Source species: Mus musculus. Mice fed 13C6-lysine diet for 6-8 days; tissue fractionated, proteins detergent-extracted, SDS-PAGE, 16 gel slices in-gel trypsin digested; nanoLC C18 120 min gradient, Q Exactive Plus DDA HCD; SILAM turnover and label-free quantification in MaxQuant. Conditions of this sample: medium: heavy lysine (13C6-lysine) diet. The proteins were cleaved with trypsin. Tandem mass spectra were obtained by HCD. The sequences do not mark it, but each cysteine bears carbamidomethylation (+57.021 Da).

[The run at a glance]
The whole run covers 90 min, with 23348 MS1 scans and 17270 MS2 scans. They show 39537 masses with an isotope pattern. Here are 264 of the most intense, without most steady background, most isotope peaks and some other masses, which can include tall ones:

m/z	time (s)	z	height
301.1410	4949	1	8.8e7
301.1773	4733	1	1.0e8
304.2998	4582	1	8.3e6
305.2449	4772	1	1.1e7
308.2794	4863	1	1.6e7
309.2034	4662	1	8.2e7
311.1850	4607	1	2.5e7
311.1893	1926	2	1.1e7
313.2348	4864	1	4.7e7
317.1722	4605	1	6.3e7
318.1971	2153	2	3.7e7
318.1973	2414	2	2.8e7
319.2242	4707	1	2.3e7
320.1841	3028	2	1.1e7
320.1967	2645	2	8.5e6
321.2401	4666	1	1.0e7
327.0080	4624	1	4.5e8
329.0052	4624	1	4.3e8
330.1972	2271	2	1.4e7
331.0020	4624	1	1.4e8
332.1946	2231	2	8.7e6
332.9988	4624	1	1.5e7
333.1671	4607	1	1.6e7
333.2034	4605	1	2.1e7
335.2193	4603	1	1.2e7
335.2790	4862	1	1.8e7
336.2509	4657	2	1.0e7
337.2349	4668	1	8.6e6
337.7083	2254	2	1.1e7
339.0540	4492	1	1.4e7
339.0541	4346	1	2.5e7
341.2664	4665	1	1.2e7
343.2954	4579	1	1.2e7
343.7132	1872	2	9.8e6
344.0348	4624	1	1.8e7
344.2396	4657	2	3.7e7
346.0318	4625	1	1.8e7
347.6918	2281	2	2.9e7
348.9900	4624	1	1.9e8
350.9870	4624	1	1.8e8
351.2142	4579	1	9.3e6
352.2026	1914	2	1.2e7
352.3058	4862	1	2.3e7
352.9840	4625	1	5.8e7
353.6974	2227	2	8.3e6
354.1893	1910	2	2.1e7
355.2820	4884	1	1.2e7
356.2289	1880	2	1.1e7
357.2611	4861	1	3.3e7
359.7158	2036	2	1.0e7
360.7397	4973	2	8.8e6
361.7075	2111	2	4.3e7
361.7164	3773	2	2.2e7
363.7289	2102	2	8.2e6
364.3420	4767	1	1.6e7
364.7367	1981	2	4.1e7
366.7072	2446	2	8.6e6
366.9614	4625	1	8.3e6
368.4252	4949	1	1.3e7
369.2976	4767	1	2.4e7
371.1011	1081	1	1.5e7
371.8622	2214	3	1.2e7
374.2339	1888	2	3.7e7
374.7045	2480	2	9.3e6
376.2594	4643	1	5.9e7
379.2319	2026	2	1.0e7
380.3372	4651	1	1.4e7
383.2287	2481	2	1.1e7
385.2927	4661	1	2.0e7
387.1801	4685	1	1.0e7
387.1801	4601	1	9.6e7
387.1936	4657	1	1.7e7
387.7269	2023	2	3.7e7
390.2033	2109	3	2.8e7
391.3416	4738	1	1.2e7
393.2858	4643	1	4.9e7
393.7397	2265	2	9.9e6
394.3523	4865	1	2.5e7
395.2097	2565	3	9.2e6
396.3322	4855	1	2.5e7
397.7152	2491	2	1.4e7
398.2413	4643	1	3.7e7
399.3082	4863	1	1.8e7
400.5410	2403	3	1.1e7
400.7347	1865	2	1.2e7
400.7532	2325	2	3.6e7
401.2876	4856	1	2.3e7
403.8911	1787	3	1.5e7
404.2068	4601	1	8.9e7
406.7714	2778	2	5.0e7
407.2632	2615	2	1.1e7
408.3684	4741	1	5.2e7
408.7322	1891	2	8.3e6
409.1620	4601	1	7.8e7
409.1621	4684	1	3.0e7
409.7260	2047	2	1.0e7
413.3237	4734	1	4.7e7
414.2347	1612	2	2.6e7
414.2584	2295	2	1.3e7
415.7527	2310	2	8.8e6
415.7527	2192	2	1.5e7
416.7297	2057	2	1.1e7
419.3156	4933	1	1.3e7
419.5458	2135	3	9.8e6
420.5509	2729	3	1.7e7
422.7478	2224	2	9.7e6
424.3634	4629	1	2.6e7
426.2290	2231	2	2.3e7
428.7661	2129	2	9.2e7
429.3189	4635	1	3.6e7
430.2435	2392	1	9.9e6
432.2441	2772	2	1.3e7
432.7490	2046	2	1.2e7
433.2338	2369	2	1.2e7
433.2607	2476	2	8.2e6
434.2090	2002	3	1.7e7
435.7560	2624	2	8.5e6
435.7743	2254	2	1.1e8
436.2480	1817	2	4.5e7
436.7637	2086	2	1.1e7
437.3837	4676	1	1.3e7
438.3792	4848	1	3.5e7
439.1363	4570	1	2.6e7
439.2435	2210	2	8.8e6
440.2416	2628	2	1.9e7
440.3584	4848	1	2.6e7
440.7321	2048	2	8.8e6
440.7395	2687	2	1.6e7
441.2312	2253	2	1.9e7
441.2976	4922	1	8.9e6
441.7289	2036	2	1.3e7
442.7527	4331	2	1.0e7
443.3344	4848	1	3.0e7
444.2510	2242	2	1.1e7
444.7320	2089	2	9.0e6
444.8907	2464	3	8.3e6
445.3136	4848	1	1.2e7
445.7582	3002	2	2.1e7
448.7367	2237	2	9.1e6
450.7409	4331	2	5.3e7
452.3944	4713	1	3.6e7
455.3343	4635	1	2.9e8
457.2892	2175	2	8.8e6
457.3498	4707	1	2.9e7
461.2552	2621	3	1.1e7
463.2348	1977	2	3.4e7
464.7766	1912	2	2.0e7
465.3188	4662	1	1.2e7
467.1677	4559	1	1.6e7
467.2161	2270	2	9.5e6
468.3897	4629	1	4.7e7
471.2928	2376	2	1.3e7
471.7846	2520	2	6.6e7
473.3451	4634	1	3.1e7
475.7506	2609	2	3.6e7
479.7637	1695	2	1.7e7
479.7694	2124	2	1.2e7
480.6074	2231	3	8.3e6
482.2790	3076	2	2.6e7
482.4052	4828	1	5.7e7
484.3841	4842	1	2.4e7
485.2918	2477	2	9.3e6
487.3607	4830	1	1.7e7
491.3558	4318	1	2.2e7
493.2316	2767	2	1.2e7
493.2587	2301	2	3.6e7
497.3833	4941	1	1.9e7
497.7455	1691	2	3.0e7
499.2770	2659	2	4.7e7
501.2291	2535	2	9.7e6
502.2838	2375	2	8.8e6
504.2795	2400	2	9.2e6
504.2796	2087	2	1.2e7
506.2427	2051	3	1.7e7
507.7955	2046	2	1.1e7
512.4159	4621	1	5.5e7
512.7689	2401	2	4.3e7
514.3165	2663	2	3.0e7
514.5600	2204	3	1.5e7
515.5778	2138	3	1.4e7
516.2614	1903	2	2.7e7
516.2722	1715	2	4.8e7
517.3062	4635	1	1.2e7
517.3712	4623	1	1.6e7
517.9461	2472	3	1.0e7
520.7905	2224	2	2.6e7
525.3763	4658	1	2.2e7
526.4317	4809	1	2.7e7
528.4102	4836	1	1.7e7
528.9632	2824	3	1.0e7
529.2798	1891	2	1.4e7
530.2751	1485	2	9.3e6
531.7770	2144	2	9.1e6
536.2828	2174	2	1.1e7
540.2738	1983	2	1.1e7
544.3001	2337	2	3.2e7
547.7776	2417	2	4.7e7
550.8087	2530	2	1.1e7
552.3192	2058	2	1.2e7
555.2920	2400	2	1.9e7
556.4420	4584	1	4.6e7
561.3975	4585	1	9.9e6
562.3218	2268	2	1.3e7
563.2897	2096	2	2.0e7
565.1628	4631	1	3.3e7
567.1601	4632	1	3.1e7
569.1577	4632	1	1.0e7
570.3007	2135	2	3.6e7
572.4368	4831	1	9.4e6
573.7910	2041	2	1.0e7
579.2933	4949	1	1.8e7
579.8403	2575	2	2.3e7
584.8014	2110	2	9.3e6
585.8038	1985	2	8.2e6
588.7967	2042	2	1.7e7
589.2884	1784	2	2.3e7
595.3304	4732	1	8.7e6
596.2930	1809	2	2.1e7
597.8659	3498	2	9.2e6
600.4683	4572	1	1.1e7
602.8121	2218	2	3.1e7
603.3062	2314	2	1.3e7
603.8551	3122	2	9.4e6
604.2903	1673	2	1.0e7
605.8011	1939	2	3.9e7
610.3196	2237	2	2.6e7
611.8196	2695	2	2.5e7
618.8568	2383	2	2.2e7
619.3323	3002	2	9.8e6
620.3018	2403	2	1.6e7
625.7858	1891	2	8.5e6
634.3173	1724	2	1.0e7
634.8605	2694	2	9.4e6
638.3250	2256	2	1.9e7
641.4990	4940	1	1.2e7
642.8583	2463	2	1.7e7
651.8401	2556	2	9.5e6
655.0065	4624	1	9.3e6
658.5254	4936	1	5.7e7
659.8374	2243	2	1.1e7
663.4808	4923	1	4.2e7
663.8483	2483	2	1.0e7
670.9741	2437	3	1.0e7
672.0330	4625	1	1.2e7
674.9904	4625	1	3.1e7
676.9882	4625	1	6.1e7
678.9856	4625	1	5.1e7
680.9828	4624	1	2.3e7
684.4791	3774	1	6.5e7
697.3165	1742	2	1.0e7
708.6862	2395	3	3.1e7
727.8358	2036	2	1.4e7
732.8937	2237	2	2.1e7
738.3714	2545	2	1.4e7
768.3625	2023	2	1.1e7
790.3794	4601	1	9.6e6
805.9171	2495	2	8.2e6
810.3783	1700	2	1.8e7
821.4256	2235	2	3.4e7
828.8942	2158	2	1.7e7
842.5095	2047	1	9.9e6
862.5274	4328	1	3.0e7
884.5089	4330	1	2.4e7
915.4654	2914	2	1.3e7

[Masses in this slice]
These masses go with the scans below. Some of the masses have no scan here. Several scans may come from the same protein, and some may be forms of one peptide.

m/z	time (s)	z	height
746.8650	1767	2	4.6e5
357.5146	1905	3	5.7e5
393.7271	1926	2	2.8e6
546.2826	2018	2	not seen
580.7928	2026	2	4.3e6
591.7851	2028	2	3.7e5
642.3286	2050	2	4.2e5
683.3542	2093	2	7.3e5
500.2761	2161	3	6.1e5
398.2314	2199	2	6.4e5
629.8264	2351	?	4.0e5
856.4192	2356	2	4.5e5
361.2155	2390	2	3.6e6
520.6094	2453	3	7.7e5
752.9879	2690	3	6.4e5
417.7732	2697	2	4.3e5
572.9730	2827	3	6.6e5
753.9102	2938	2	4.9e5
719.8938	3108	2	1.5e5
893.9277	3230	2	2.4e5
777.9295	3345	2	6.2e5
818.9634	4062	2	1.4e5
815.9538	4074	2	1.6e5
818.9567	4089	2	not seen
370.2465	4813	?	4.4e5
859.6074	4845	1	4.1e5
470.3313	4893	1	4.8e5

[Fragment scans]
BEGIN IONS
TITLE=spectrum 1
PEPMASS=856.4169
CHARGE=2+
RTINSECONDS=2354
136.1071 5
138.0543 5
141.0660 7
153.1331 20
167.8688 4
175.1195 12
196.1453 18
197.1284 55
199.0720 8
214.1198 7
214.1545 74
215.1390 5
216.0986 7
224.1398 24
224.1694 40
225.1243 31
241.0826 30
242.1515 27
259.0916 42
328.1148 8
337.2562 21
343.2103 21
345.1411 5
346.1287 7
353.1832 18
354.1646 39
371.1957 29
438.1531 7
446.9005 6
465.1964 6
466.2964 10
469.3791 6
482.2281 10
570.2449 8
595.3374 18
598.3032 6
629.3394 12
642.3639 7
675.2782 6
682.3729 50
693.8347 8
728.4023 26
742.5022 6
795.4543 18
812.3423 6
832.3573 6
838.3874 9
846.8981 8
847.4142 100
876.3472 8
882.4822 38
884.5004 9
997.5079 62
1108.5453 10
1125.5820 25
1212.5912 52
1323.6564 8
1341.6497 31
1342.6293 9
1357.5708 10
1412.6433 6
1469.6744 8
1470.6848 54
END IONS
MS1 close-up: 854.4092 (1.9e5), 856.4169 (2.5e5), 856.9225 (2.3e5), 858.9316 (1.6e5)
Peak assignments: 153.1331 -> y1 +K(+6), 224.1694 -> y2 +A, 337.2562 -> y3 +L, 466.2964 -> y4 +E, 595.3374 -> y5 +E, 682.3729 -> y6 +S, 795.4543 -> y7 +L, 882.4822 -> y8 +S, 997.5079 -> y9 +D, 1125.5820 -> y10 +Q, 1212.5912 -> y11 +S, 1341.6497 -> y12 +E, 1470.6848 -> y13 +E, 242.1515 -> b2 +QL, 371.1957 -> b3 +E, 136.1071 -> y1-NH3, 1108.5453 -> y10-NH3, 598.3032 -> y11-NH3++, 1323.6564 -> y12-H2O, 224.1398 -> b2-H2O, 225.1243 -> b2-NH3, 353.1832 -> b3-H2O, 354.1646 -> b3-NH3, 482.2281 -> b4-H2O, 570.2449 -> b5-NH3, 812.3423 -> b7-H2O, 1357.5708 -> b12-H2O, 214.1545 -> a2, 847.4142 -> parent-H2O++, 216.0986 -> int SQ, 241.0826 -> int EE-H2O, 259.0916 -> int EE, 345.1411 -> int ESQ
Candidate: QLEESQDSLSEELAK(+6) [0.99]
Protein: Kinesin heavy chain isoform 5C (Kif5c, P28738)

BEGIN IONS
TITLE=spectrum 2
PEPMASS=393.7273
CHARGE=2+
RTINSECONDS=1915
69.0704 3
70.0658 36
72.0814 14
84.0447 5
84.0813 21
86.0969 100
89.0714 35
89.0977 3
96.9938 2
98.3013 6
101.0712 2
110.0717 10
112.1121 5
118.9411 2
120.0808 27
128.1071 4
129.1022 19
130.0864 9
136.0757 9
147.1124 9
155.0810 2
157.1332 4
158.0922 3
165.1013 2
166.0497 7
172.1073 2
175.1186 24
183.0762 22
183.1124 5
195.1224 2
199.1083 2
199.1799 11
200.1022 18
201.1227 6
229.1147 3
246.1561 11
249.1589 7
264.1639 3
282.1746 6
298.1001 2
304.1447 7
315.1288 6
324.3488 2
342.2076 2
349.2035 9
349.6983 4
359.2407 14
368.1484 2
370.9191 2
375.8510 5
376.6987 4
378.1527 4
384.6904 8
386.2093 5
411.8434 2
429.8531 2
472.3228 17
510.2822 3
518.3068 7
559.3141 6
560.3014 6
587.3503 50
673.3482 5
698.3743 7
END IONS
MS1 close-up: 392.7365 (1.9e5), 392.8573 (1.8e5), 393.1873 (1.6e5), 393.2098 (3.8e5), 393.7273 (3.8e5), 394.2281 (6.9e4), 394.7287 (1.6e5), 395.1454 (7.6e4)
Peak assignments: 175.1186 -> y1 +R, 246.1561 -> y2 +A, 359.2407 -> y3 +L, 472.3228 -> y4 +I, 587.3503 -> y5 +D, 200.1022 -> b2 +AQ, 315.1288 -> b3 +D, 158.0922 -> y1-NH3, 349.2035 -> y6-H2O++, 349.6983 -> y6-NH3++, 183.0762 -> b2-NH3, 298.1001 -> b3-NH3, 172.1073 -> a2, 84.0447 -> imm Q-NH3, 86.0969 -> imm L/I, 101.0712 -> imm Q
Candidate: AQDILAR [0.98]
Protein: Sodium/potassium-transporting ATPase subunit alpha-2 (Atp1a2, Q6PIE5)

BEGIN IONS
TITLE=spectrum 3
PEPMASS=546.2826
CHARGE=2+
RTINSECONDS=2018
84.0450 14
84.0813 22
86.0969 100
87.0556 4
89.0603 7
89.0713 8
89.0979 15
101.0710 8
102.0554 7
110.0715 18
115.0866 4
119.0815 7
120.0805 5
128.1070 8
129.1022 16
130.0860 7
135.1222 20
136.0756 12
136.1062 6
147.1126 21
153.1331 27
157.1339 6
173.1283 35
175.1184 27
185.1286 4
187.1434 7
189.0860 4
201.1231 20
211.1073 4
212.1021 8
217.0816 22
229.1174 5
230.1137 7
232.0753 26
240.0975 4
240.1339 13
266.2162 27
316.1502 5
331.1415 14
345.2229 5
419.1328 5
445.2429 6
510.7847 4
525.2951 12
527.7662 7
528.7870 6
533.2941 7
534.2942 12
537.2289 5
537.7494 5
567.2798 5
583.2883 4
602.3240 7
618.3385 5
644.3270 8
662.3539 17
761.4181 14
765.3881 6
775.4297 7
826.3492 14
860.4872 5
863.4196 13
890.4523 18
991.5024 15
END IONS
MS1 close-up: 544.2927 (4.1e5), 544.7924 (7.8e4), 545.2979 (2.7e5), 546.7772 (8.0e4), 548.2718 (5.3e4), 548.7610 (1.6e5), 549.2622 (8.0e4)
Peak assignments: 153.1331 -> y1 +K(+6), 266.2162 -> y2 +L, 525.2951 -> y5 +GSD, 662.3539 -> y6 +H, 761.4181 -> y7 +V, 860.4872 -> y8 +V, 232.0753 -> b2 +AC, 331.1415 -> b3 +V, 567.2798 -> b5 +VH, 826.3492 -> b8 +GSD, 135.1222 -> y1-H2O, 136.1062 -> y1-NH3, 316.1502 -> int SDL, 86.0969 -> imm L/I, 110.0715 -> imm H
Candidate: ACVVHGSDLK(+6) [0.99]
Protein: Sodium/potassium-transporting ATPase subunit alpha-2 (Atp1a2, Q6PIE5) (or a close relative)

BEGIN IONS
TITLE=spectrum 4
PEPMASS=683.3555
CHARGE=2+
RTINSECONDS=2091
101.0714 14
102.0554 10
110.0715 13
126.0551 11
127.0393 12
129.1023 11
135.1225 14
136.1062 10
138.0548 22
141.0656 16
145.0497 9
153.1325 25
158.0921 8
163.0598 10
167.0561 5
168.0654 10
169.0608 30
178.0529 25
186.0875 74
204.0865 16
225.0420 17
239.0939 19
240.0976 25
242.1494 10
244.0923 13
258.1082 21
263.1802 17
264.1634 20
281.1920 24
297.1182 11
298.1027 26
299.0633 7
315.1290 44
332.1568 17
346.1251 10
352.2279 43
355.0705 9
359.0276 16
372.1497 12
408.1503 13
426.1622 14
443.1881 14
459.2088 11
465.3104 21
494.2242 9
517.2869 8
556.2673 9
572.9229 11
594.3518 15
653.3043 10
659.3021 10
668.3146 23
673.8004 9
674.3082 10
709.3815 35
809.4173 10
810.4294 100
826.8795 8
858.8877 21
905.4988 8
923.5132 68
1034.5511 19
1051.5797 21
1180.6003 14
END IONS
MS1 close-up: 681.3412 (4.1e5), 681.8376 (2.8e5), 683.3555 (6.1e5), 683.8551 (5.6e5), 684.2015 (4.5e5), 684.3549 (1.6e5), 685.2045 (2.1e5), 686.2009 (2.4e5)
Peak assignments: 153.1325 -> y1 +K(+6), 281.1920 -> y2 +Q, 352.2279 -> y3 +A, 465.3104 -> y4 +L, 594.3518 -> y5 +E, 709.3815 -> y6 +D, 810.4294 -> y7 +T, 923.5132 -> y8 +L, 1051.5797 -> y9 +Q, 1180.6003 -> y10 +E, 186.0875 -> b2 +AN, 315.1290 -> b3 +E, 443.1881 -> b4 +Q, 556.2673 -> b5 +L, 135.1225 -> y1-H2O, 136.1062 -> y1-NH3, 263.1802 -> y2-H2O, 264.1634 -> y2-NH3, 905.4988 -> y8-H2O, 1034.5511 -> y9-NH3, 517.2869 -> y9-H2O++, 169.0608 -> b2-NH3, 297.1182 -> b3-H2O, 298.1027 -> b3-NH3, 426.1622 -> b4-NH3, 158.0921 -> a2, 240.0976 -> int EQ-H2O, 242.1494 -> int QL, 244.0923 -> int NE, 258.1082 -> int EQ, 346.1251 -> int TDE, 372.1497 -> int NEQ, 459.2088 -> int LTDE, 101.0714 -> imm Q, 102.0554 -> imm E
Candidate: ANEQLTDELAQK(+6) [0.99]
Protein: Kinesin heavy chain isoform 5C (Kif5c, P28738)

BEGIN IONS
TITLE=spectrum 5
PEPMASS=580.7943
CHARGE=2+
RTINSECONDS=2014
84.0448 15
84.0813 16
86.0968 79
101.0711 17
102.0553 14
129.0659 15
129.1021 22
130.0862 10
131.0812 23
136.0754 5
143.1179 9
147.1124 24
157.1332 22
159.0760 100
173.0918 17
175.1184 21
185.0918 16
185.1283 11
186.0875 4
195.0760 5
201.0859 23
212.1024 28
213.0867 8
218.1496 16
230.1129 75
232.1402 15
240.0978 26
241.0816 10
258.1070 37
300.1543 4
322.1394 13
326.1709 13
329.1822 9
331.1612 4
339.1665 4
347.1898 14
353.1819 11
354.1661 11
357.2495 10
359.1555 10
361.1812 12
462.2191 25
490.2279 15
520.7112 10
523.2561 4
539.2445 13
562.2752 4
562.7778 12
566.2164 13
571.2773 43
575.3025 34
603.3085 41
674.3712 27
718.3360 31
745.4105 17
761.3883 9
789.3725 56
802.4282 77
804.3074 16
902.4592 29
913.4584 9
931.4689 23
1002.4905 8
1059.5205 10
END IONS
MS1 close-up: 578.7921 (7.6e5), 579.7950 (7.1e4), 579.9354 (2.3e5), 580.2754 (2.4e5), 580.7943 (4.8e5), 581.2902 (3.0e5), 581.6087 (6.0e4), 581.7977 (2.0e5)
Peak assignments: 147.1124 -> y1 +K, 218.1496 -> y2 +A, 347.1898 -> y3 +E, 462.2191 -> y4 +D, 575.3025 -> y5 +L, 674.3712 -> y6 +V, 745.4105 -> y7 +A, 802.4282 -> y8 +G, 931.4689 -> y9 +E, 1059.5205 -> y11 +GA, 159.0760 -> b2 +TG, 230.1129 -> b3 +A, 359.1555 -> b4 +E, 129.1021 -> y1-H2O, 130.0862 -> y1-NH3, 329.1822 -> y3-H2O, 913.4584 -> y9-H2O, 212.1024 -> b3-H2O, 131.0812 -> a2, 331.1612 -> a4, 101.0711 -> int GA-CO, 129.0659 -> int GA, 173.0918 -> int AE-CO, 201.0859 -> int AE, 240.0978 -> int GAE-H2O, 258.1070 -> int GAE, 84.0448 -> imm E-H2O, 84.0813 -> imm K-NH3, 86.0968 -> imm L/I, 102.0553 -> imm E
Candidate: TGAEGAVLDEAK [0.99]
Protein: Kinesin heavy chain isoform 5C (Kif5c, P28738) (or a close relative)

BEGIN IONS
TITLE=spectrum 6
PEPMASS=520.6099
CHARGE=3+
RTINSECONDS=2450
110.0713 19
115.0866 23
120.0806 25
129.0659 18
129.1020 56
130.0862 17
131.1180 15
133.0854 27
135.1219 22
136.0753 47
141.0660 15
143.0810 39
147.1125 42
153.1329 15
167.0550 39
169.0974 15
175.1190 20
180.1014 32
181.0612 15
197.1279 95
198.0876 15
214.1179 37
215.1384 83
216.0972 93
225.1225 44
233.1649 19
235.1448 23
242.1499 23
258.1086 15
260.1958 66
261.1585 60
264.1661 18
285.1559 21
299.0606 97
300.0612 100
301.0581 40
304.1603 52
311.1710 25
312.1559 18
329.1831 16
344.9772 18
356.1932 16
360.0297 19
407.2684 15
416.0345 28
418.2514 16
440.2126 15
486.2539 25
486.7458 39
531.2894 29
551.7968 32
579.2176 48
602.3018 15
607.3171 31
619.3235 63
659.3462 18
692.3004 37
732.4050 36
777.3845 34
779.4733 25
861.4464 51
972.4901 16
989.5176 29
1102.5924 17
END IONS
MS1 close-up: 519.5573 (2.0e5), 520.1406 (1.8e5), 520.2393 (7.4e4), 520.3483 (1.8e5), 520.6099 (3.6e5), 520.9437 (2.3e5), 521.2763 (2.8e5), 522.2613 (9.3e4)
Peak assignments: 153.1329 -> y1 +K(+6), 418.2514 -> y3 +HQ, 619.3235 -> y5 +SN, 732.4050 -> y6 +L, 861.4464 -> y7 +E, 989.5176 -> y8 +Q, 1102.5924 -> y9 +L, 551.7968 -> y9++, 659.3462 -> y11++ +SQ, 135.1219 -> y1-H2O, 264.1661 -> y2-NH3, 602.3018 -> y5-NH3, 972.4901 -> y8-NH3, 486.2539 -> y8-H2O++, 486.7458 -> y8-NH3++, 607.3171 -> y10-NH3++, 225.1225 -> b2-H2O, 312.1559 -> b3-H2O, 440.2126 -> b4-H2O, 215.1384 -> a2, 311.1710 -> int LSQ-H2O, 329.1831 -> int LSQ, 110.0713 -> imm H
Candidate: ELSQLQELSNHQK(+6) [0.99]
Protein: Kinesin heavy chain isoform 5C (Kif5c, P28738)

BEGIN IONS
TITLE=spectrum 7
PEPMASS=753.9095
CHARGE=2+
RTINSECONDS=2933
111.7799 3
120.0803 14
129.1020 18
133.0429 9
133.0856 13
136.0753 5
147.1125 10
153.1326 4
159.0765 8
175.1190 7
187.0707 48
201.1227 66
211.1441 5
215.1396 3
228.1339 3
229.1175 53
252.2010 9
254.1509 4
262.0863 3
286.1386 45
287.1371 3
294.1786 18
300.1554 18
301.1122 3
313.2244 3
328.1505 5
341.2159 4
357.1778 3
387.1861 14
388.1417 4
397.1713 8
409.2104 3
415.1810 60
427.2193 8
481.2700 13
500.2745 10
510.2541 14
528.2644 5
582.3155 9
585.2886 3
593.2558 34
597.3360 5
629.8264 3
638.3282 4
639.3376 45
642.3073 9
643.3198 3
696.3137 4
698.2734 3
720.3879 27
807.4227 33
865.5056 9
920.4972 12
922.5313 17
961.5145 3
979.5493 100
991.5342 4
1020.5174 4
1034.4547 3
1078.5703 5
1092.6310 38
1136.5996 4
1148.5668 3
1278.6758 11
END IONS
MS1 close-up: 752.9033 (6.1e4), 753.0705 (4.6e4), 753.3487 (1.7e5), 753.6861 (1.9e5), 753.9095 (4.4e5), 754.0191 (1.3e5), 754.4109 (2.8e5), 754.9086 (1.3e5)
Peak assignments: 153.1326 -> y1 +K(+6), 252.2010 -> y2 +V, 481.2700 -> y4 +ND, 582.3155 -> y5 +T, 639.3376 -> y6 +G, 865.5056 -> y8 +II, 922.5313 -> y9 +G, 979.5493 -> y10 +G, 1092.6310 -> y11 +I, 229.1175 -> b2 +DL, 286.1386 -> b3 +G, 415.1810 -> b4 +E, 528.2644 -> b5 +I, 585.2886 -> b6 +G, 642.3073 -> b7 +G, 397.1713 -> b4-H2O, 510.2541 -> b5-H2O, 201.1227 -> a2, 387.1861 -> a4, 159.0765 -> int GT, 187.0707 -> int GE, 228.1339 -> int IGG, 300.1554 -> int LGE, 341.2159 -> int IGGI, 357.1778 -> int GEIG, 388.1417 -> int GTND
Candidate: DLGEIGGIIGTNDVK(+6) [0.99]
Protein: Kinesin heavy chain isoform 5C (Kif5c, P28738)

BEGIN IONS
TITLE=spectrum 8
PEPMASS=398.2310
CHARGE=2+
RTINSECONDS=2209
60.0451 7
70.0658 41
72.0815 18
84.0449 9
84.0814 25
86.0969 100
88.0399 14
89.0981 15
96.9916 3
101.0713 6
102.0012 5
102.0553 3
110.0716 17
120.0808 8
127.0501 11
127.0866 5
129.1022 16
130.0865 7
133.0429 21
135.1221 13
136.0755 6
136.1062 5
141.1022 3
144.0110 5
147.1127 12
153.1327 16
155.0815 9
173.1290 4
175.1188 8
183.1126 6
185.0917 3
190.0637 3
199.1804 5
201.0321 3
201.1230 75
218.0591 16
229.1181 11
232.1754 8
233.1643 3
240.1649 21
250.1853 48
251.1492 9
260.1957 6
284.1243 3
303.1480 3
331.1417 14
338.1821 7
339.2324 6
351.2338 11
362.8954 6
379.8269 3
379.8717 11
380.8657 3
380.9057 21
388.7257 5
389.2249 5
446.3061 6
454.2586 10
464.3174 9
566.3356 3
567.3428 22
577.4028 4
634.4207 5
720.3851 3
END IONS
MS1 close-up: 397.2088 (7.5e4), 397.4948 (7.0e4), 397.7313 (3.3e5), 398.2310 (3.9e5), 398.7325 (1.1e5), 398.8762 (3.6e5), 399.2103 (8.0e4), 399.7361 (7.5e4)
Peak assignments: 153.1327 -> y1 +K(+6), 240.1649 -> y2 +S, 339.2324 -> y3 +V, 454.2586 -> y4 +D, 567.3428 -> y5 +L, 229.1181 -> b2 +DL, 135.1221 -> y1-H2O, 136.1062 -> y1-NH3, 88.0399 -> a1, 201.1230 -> a2, 389.2249 -> parent-H2O++, 60.0451 -> imm S, 72.0815 -> imm V, 86.0969 -> imm L/I
Candidate: DLLDVSK(+6) [0.85]
Protein: Kinesin heavy chain isoform 5C (Kif5c, P28738) (or a close relative)

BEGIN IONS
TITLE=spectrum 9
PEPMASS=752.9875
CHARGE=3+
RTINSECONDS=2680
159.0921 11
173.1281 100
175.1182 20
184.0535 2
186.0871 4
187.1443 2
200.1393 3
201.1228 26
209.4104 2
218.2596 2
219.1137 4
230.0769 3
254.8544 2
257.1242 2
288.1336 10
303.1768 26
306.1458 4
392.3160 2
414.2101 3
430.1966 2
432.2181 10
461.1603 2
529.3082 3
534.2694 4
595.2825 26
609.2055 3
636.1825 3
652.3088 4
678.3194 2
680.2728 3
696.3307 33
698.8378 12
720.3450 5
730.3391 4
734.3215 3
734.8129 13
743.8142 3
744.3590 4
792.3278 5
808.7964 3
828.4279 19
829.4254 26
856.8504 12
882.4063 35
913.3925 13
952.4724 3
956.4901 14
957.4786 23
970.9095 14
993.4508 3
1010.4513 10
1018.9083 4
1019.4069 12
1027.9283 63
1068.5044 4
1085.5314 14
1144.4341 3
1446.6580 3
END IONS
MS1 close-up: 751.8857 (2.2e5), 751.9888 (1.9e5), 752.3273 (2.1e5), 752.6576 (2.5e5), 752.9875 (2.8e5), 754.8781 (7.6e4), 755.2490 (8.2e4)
Peak assignments: 175.1182 -> y1 +R, 303.1768 -> y2 +Q, 432.2181 -> y3 +E, 595.2825 -> y4 +Y, 696.3307 -> y5 +T, 882.4063 -> y6 +W, 734.8129 -> y11++, 792.3278 -> y12++ +D, 856.8504 -> y13++ +E, 913.3925 -> y14++ +L, 970.9095 -> y15++ +D, 1027.9283 -> y16++ +N, 414.2101 -> y3-H2O, 678.3194 -> y5-H2O, 1018.9083 -> y16-H2O++, 1019.4069 -> y16-NH3++, 186.0871 -> int GQ, 230.0769 -> int ND, 288.1336 -> int WT, 159.0921 -> imm W
Candidate: TTNDLEDSYGQEWTYEQR + a sodium ion in place of a proton (+21.982 Da) (site open) [0.90]
Protein: Sodium/potassium-transporting ATPase subunit alpha-2 (Atp1a2, Q6PIE5)

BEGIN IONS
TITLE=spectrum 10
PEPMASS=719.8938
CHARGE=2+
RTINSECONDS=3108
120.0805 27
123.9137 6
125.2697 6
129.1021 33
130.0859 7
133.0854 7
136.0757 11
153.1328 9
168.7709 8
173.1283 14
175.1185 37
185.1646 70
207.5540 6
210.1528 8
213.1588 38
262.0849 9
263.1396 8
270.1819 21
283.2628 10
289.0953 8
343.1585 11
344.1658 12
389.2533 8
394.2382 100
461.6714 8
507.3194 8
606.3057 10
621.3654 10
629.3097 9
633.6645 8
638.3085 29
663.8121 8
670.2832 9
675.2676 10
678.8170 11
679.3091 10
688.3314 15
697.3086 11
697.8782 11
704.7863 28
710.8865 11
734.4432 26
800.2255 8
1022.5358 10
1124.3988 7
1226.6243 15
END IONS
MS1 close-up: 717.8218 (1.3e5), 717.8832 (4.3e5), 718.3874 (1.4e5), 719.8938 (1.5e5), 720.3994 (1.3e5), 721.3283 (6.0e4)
Peak assignments: 153.1328 -> y1 +K(+6), 210.1528 -> y2 +G, 394.2382 -> y4 +PS, 507.3194 -> y5 +L, 621.3654 -> y6 +N, 734.4432 -> y7 +L, 1022.5358 -> y9 +CQ, 1226.6243 -> y11 +GF, 213.1588 -> b2 +VL, 270.1819 -> b3 +G, 185.1646 -> a2, 710.8865 -> parent-H2O++, 289.0953 -> int CQ, 120.0805 -> imm F
Candidate: VLGFCQLNLPSGK(+6) [0.99]
Protein: Sodium/potassium-transporting ATPase subunit alpha-2 (Atp1a2, Q6PIE5)

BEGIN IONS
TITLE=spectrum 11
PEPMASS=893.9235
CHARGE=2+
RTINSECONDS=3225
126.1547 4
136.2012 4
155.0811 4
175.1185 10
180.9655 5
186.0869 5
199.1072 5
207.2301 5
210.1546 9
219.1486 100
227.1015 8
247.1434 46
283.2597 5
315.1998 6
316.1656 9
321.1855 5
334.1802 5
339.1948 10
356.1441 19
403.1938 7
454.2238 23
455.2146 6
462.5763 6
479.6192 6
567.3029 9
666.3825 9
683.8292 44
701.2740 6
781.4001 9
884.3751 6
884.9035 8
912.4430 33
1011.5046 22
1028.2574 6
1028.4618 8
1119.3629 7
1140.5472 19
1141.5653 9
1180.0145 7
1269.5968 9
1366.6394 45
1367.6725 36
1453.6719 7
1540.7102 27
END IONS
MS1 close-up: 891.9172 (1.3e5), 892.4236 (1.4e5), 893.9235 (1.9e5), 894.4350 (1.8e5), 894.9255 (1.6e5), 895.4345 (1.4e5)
Peak assignments: 210.1546 -> y2 +GK(+6), 339.1948 -> y3 +E, 454.2238 -> y4 +D, 567.3029 -> y5 +I, 666.3825 -> y6 +V, 781.4001 -> y7 +D, 912.4430 -> y8 +M, 1011.5046 -> y9 +V, 1140.5472 -> y10 +E, 1269.5968 -> y11 +E, 1366.6394 -> y12 +P, 683.8292 -> y12++, 1453.6719 -> y13 +S, 1540.7102 -> y14 +S, 247.1434 -> b2 +FV, 334.1802 -> b3 +S, 321.1855 -> y3-H2O, 316.1656 -> b3-H2O, 403.1938 -> b4-H2O, 219.1486 -> a2, 199.1072 -> int PE-CO, 227.1015 -> int PE, 356.1441 -> int PEE, 455.2146 -> int PEEV, 701.2740 -> int PEEVMD
Candidate: FVSSPEEVMDVIDEGK(+6) [0.99]
Protein: Kinesin heavy chain isoform 5C (Kif5c, P28738)

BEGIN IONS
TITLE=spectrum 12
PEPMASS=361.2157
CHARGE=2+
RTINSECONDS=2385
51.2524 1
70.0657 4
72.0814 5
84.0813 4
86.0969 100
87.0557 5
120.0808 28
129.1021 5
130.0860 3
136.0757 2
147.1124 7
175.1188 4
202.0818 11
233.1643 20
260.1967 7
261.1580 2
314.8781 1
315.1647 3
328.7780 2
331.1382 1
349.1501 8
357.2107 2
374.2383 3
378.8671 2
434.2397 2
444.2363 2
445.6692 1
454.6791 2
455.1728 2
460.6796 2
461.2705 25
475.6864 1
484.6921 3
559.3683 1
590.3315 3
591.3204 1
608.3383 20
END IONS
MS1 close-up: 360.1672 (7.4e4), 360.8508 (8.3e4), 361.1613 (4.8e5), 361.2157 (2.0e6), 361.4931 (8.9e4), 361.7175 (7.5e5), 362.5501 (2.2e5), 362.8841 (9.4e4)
Peak assignments: 147.1124 -> y1 +K, 261.1580 -> y3 +GG, 374.2383 -> y4 +L, 608.3383 -> y6 +AY, 461.2705 -> b4, 129.1021 -> y1-H2O, 130.0860 -> y1-NH3, 357.2107 -> y4-NH3, 84.0813 -> imm K-NH3, 86.0969 -> imm L/I, 136.0757 -> imm Y
Candidate: IAYLGGK [0.50]
Protein: Type II iodothyronine deiodinase (Dio2, Q9Z1Y9), if the peptide is right

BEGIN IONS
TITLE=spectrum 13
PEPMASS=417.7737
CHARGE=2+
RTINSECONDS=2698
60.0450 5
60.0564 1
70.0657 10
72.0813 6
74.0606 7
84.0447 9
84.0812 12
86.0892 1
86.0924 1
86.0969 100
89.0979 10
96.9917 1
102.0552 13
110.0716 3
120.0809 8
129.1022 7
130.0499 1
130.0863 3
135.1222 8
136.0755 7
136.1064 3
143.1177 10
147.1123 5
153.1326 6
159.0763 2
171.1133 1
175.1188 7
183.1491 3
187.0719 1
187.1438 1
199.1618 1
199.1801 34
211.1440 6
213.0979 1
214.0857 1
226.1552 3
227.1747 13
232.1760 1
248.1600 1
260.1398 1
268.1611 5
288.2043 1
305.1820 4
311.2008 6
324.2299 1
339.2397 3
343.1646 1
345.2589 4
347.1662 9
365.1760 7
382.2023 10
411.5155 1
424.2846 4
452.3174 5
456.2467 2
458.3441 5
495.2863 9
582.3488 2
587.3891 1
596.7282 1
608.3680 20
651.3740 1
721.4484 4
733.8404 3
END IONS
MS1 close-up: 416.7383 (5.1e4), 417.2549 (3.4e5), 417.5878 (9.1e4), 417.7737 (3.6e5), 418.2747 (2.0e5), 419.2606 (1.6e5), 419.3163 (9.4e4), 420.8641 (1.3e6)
Peak assignments: 153.1326 -> y1 +K(+6), 268.1611 -> y2 +D, 382.2023 -> y3 +N, 495.2863 -> y4 +L, 608.3680 -> y5 +L, 721.4484 -> y6 +L, 227.1747 -> b2 +LL, 135.1222 -> y1-H2O, 136.1064 -> y1-NH3, 365.1760 -> y3-NH3, 199.1801 -> a2, 456.2467 -> int LLND, 86.0969 -> imm L/I
Candidate: LLLLNDK(+6) [0.99]
Protein: Kinesin heavy chain isoform 5C (Kif5c, P28738)

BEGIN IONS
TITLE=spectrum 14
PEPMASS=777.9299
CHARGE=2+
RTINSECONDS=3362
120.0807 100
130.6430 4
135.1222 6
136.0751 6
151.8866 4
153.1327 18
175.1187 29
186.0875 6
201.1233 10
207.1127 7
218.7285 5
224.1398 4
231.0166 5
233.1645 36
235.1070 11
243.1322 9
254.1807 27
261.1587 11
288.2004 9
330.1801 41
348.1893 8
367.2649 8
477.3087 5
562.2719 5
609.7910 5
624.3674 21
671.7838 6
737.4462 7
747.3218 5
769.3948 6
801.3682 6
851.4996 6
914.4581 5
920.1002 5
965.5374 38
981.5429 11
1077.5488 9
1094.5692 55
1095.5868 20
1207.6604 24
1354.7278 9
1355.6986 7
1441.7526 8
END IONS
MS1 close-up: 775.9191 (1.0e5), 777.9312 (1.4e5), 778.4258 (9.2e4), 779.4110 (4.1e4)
Peak assignments: 153.1327 -> y1 +K(+6), 254.1807 -> y2 +T, 367.2649 -> y3 +L, 624.3674 -> y5 +EQ, 737.4462 -> y6 +L, 851.4996 -> y7 +N, 965.5374 -> y8 +N, 1094.5692 -> y9 +E, 1207.6604 -> y10 +L, 1354.7278 -> y11 +F, 1441.7526 -> y12 +S, 201.1233 -> b2 +IS, 348.1893 -> b3 +F, 135.1222 -> y1-H2O, 477.3087 -> y4-H2O, 1077.5488 -> y9-NH3, 330.1801 -> b3-H2O, 801.3682 -> b7-NH3, 914.4581 -> b8-NH3, 207.1127 -> int SF-CO, 233.1645 -> int FL-CO, 235.1070 -> int SF, 243.1322 -> int LE, 261.1587 -> int FL, 120.0807 -> imm F
Candidate: ISFLENNLEQLTK(+6) [0.99]
Protein: Kinesin heavy chain isoform 5C (Kif5c, P28738) (or a close relative)

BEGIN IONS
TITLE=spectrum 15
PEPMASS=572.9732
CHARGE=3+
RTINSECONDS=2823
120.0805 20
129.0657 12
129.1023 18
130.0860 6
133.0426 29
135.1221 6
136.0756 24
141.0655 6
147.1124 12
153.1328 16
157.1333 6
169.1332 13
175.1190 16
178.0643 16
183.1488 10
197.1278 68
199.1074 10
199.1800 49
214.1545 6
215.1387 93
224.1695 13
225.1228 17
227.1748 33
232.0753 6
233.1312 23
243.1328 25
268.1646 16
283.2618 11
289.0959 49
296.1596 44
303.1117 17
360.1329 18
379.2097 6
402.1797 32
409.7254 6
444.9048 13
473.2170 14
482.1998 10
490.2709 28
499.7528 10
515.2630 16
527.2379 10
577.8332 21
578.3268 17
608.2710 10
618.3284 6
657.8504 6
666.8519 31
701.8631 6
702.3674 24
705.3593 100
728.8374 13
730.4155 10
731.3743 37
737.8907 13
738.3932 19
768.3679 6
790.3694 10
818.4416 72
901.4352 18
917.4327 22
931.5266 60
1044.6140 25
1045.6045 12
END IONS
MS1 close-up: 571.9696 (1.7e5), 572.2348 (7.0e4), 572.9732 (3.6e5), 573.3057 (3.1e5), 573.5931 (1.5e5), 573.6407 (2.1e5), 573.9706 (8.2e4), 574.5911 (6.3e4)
Peak assignments: 153.1328 -> y1 +K(+6), 224.1695 -> y2 +A, 490.2709 -> y4 +HE, 618.3284 -> y5 +Q, 705.3593 -> y6 +S, 818.4416 -> y7 +I, 409.7254 -> y7++, 931.5266 -> y8 +L, 1044.6140 -> y9 +L, 666.8519 -> y11++ +CQ, 702.3674 -> y12++ +A, 737.8907 -> y13++ +A, 243.1328 -> b2 +EL, 135.1221 -> y1-H2O, 577.8332 -> y10-H2O++, 578.3268 -> y10-NH3++, 657.8504 -> y11-H2O++, 225.1228 -> b2-H2O, 296.1596 -> b3-H2O, 768.3679 -> b7-H2O, 215.1387 -> a2, 199.1800 -> int LL-CO, 227.1748 -> int LL, 232.0753 -> int AC, 289.0959 -> int CQ, 303.1117 -> int AAC, 360.1329 -> int ACQ, 402.1797 -> int CQL, 473.2170 -> int ACQL, 482.1998 -> int SQHE, 515.2630 -> int CQLL, 133.0426 -> imm C(cam), 738.3932 -> y13++ isotope
Candidate: ELAACQLLISQHEAK(+6) [0.99]
Protein: Kinesin heavy chain isoform 5C (Kif5c, P28738)

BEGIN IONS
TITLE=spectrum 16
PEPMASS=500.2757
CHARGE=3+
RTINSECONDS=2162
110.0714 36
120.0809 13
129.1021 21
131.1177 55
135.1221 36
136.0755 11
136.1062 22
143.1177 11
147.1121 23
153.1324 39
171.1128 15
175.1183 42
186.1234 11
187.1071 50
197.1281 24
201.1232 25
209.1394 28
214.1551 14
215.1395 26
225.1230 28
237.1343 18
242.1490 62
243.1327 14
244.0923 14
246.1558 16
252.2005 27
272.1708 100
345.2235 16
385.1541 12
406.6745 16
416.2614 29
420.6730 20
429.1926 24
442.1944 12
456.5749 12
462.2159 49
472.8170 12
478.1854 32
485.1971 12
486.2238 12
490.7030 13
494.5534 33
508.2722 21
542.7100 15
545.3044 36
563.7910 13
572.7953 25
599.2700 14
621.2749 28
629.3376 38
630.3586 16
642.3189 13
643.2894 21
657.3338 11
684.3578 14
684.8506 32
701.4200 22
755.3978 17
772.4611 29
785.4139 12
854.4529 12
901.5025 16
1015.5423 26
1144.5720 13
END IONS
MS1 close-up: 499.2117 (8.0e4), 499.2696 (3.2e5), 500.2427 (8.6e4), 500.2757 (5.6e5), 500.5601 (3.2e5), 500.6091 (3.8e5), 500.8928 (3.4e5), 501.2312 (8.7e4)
Peak assignments: 153.1324 -> y1 +K(+6), 252.2005 -> y2 +V, 701.4200 -> y6, 772.4611 -> y7 +A, 901.5025 -> y8 +E, 1015.5423 -> y9 +N, 508.2722 -> y9++, 572.7953 -> y10++ +E, 629.3376 -> y11++ +I, 242.1490 -> b2 +LQ, 135.1221 -> y1-H2O, 136.1062 -> y1-NH3, 563.7910 -> y10-H2O++, 684.3578 -> y12-H2O++, 684.8506 -> y12-NH3++, 225.1230 -> b2-NH3, 214.1551 -> a2
Candidate: LQIENEAAK(+6)DEVK(+6) [0.99]
Protein: Kinesin heavy chain isoform 5C (Kif5c, P28738)

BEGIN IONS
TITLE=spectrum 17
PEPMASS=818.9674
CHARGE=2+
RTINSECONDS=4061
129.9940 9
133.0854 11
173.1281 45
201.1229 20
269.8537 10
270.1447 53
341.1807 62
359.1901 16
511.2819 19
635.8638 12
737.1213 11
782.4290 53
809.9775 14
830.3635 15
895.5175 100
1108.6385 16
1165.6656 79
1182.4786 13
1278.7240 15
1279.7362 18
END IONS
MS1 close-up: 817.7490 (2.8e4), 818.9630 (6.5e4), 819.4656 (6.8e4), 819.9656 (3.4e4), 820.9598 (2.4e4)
Peak assignments: 511.2819 -> y5, 782.4290 -> y8 +SAL, 895.5175 -> y9 +I, 1108.6385 -> y11 +NV, 1165.6656 -> y12 +G, 1278.7240 -> y13 +L, 201.1229 -> b2 +SL, 359.1901 -> b4 +SA, 270.1447 -> b3-H2O, 341.1807 -> b4-H2O, 173.1281 -> a2, 1279.7362 -> y13 isotope
Candidate: SLSALGNVISALAEGTK(+6) [0.90]
Protein: Kinesin heavy chain isoform 5C (Kif5c, P28738) (or a close relative)

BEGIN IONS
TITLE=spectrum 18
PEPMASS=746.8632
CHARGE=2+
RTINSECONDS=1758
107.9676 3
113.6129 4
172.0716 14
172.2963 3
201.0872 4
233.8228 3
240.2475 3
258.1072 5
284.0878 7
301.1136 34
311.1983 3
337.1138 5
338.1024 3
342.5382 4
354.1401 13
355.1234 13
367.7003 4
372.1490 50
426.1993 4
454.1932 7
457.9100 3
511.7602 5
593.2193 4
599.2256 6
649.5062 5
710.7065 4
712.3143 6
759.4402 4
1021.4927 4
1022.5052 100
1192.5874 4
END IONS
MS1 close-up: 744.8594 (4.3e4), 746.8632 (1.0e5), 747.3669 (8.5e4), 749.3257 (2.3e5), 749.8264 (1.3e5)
Peak assignments: 311.1983 -> y3 +SAK(+6), 1022.5052 -> y9, 511.7602 -> y9++, 172.0716 -> b2 +NG, 301.1136 -> b3 +E, 372.1490 -> b4 +A, 284.0878 -> b3-NH3, 354.1401 -> b4-H2O, 355.1234 -> b4-NH3, 454.1932 -> b5-NH3, 201.0872 -> int EA, 258.1072 -> int EQ, 599.2256 -> int PEDEQ, 712.3143 -> int PEDEQI
Candidate: NGEAVPEDEQISAK(+6) [0.90]
Protein: Kinesin heavy chain isoform 5C (Kif5c, P28738)

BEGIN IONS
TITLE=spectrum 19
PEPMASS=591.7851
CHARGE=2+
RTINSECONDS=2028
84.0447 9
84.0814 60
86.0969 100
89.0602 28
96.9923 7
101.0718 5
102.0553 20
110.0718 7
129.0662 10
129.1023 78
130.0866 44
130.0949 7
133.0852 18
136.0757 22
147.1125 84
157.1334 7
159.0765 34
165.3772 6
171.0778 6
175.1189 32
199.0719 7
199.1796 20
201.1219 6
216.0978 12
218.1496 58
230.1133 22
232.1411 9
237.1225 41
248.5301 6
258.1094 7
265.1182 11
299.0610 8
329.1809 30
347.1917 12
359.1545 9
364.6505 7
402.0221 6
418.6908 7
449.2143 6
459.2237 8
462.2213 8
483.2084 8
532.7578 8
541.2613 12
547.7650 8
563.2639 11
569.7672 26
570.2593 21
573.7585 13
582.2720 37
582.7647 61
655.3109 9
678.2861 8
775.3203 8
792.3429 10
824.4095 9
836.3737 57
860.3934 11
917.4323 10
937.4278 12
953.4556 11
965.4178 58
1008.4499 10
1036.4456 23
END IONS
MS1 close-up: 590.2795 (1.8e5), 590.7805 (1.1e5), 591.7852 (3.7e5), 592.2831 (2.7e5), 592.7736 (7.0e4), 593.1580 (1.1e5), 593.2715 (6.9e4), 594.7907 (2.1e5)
Relative to scan 5, the neutral mass is about 21.98 Da heavier. Recurring here: scan 5's b2, b3, b4, y1, y2 and y3. Shifted by that mass: scan 5's y8 to 824.4095, y9 to 953.4556.
Peak assignments: 147.1125 -> y1 +K, 218.1496 -> y2 +A, 347.1917 -> y3 +E, 824.4095 -> y8, 953.4556 -> y9 +E, 541.2613 -> y11++ +GA, 159.0765 -> b2 +TG, 230.1133 -> b3 +A, 359.1545 -> b4 +E, 836.3737 -> b9, 965.4178 -> b10 +E, 1036.4456 -> b11 +A, 129.1023 -> y1-H2O, 130.0866 -> y1-NH3, 201.1219 -> y2-NH3, 329.1809 -> y3-H2O, 937.4278 -> a10, 101.0718 -> int GA-CO, 129.0662 -> int GA, 258.1094 -> int GAE, 84.0447 -> imm E-H2O, 84.0814 -> imm K-NH3, 86.0969 -> imm L/I, 102.0553 -> imm E
Candidate: TGAEGAVLDEAK with a sodium ion in place of a proton (+21.982 Da); the site is not settled [0.90]
Protein: Kinesin heavy chain isoform 5C (Kif5c, P28738) (or a close relative)

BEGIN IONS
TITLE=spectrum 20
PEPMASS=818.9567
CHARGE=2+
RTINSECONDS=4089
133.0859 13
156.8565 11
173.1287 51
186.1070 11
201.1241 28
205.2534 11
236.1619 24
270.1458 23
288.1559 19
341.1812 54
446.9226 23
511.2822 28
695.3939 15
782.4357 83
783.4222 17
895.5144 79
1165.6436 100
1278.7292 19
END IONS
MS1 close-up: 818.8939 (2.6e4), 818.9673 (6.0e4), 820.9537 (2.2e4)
Same precursor as scan 17 and at about the same time. The peaks in common include that scan's b2, y5, y8, y9, y12 and y13.
Peak assignments: 511.2822 -> y5, 695.3939 -> y7 +AL, 782.4357 -> y8 +S, 895.5144 -> y9 +I, 1165.6436 -> y12 +GNV, 1278.7292 -> y13 +L, 201.1241 -> b2 +SL, 288.1559 -> b3 +S, 270.1458 -> b3-H2O, 341.1812 -> b4-H2O, 173.1287 -> a2
Candidate: SLSALGNVISALAEGTK(+6) [0.99]
Protein: Kinesin heavy chain isoform 5C (Kif5c, P28738) (or a close relative)

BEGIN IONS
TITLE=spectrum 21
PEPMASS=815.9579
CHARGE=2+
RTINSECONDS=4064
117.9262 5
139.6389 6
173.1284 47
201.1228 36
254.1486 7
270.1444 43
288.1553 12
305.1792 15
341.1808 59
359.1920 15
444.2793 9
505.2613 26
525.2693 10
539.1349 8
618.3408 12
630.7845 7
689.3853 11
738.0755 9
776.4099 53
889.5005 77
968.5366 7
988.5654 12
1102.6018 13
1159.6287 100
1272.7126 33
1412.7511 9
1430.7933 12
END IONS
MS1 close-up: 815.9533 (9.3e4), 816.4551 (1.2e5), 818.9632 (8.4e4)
Against scan 20, this peptide measures about 6.00 Da lighter. Recurring here: that scan's b2 and b3. Moved by the same mass: that scan's y7 to 689.3853, y9 to 889.5005, y12 to 1159.6287, y13 to 1272.7126.
Peak assignments: 305.1792 -> y3 +GTK, 505.2613 -> y5 +AE, 618.3408 -> y6 +L, 689.3853 -> y7 +A, 776.4099 -> y8 +S, 889.5005 -> y9 +I, 988.5654 -> y10 +V, 1102.6018 -> y11 +N, 1159.6287 -> y12 +G, 1272.7126 -> y13 +L, 1430.7933 -> y15 +SA, 201.1228 -> b2 +SL, 288.1553 -> b3 +S, 359.1920 -> b4 +A, 1412.7511 -> y15-H2O, 270.1444 -> b3-H2O, 341.1808 -> b4-H2O, 173.1284 -> a2
Candidate: SLSALGNVISALAEGTK [0.99]
Protein: Kinesin heavy chain isoform 5C (Kif5c, P28738) (or a close relative)

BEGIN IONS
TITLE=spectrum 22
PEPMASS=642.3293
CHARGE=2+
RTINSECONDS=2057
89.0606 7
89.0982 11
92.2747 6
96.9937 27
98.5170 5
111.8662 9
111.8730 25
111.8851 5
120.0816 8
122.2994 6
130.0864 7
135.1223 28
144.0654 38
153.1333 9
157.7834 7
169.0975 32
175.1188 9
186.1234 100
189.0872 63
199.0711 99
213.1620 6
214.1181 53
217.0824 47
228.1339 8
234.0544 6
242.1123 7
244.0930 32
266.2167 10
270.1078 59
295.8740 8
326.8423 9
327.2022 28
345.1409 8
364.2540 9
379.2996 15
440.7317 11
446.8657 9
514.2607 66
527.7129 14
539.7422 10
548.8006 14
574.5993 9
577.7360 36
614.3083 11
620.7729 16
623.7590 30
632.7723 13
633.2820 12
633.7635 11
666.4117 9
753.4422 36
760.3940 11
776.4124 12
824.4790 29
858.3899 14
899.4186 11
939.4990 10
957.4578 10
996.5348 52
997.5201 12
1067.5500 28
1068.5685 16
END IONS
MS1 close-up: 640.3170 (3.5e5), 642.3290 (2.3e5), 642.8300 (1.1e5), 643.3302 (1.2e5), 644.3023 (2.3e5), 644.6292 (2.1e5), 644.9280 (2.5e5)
Peak assignments: 153.1333 -> y1 +K(+6), 266.2167 -> y2 +L, 379.2996 -> y3 +L, 666.4117 -> y6 +ESA, 753.4422 -> y7 +S, 824.4790 -> y8 +A, 939.4990 -> y9 +D, 996.5348 -> y10 +G, 1067.5500 -> y11 +A, 217.0824 -> b2 +DT, 345.1409 -> b4 +AG, 135.1223 -> y1-H2O, 199.0711 -> b2-H2O, 270.1078 -> b3-H2O, 189.0872 -> a2, 244.0930 -> int AGD
Candidate: DTAGDASESALLK(+6) [0.99]
Protein: Sodium/potassium-transporting ATPase subunit alpha-2 (Atp1a2, Q6PIE5)

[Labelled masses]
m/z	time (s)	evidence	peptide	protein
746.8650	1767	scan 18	NGEAVPEDEQISAK(+6)	Kif5c
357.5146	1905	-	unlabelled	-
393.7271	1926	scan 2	AQDILAR	Atp1a2
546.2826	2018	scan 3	ACVVHGSDLK(+6)	Atp1a2 (or a close relative)
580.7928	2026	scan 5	TGAEGAVLDEAK	Kif5c (or a close relative)
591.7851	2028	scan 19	TGAEGAVLDEAK with a sodium ion in place of a proton (+21.982 Da) (unlocalised)	Kif5c (or a close relative)
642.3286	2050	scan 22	DTAGDASESALLK(+6)	Atp1a2
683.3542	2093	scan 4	ANEQLTDELAQK(+6)	Kif5c
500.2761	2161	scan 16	LQIENEAAK(+6)DEVK(+6)	Kif5c
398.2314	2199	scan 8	DLLDVSK(+6)	Kif5c (or a close relative)
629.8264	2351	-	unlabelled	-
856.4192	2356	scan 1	QLEESQDSLSEELAK(+6)	Kif5c
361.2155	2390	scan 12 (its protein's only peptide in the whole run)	IAYLGGK (only a guess)	Dio2, if the peptide is right (rests on one peptide)
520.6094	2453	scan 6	ELSQLQELSNHQK(+6)	Kif5c
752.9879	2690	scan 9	TTNDLEDSYGQEWTYEQR and a sodium ion in place of a proton (+21.982 Da), position not fixed by the fragments	Atp1a2
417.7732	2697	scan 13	LLLLNDK(+6)	Kif5c
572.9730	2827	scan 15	ELAACQLLISQHEAK(+6)	Kif5c
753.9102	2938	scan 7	DLGEIGGIIGTNDVK(+6)	Kif5c
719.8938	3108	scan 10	VLGFCQLNLPSGK(+6)	Atp1a2
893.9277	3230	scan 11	FVSSPEEVMDVIDEGK(+6)	Kif5c
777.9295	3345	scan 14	ISFLENNLEQLTK(+6)	Kif5c (or a close relative)
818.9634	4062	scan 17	SLSALGNVISALAEGTK(+6)	Kif5c (or a close relative)
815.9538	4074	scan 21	SLSALGNVISALAEGTK	Kif5c (or a close relative)
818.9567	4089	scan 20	SLSALGNVISALAEGTK(+6)	Kif5c (or a close relative)
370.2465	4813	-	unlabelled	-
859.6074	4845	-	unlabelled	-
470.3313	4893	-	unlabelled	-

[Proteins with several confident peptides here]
- Scans 1, 4, 5, 6, 7, 8, 11, 13, 14, 15, 16, 17, 18, 19, 20 and 21: 13 peptides of Kinesin heavy chain isoform 5C (Kif5c, P28738). These scans cover residues 145-151, 173-188, 242-253, 258-274, 372-385, 472-484, 510-521, 531-543, 556-570, 624-638, 655-669, 769-775 and 833-845 of its 956 residues. 4 of the peptides could also come from a close relative.
- Scans 2, 3, 9, 10 and 22: 5 peptides of Sodium/potassium-transporting ATPase subunit alpha-2 (Atp1a2, Q6PIE5). These scans cover residues 66-72, 444-456, 549-561, 659-668 and 891-908 of its 1020 residues. 1 of the peptides could also come from a close relative.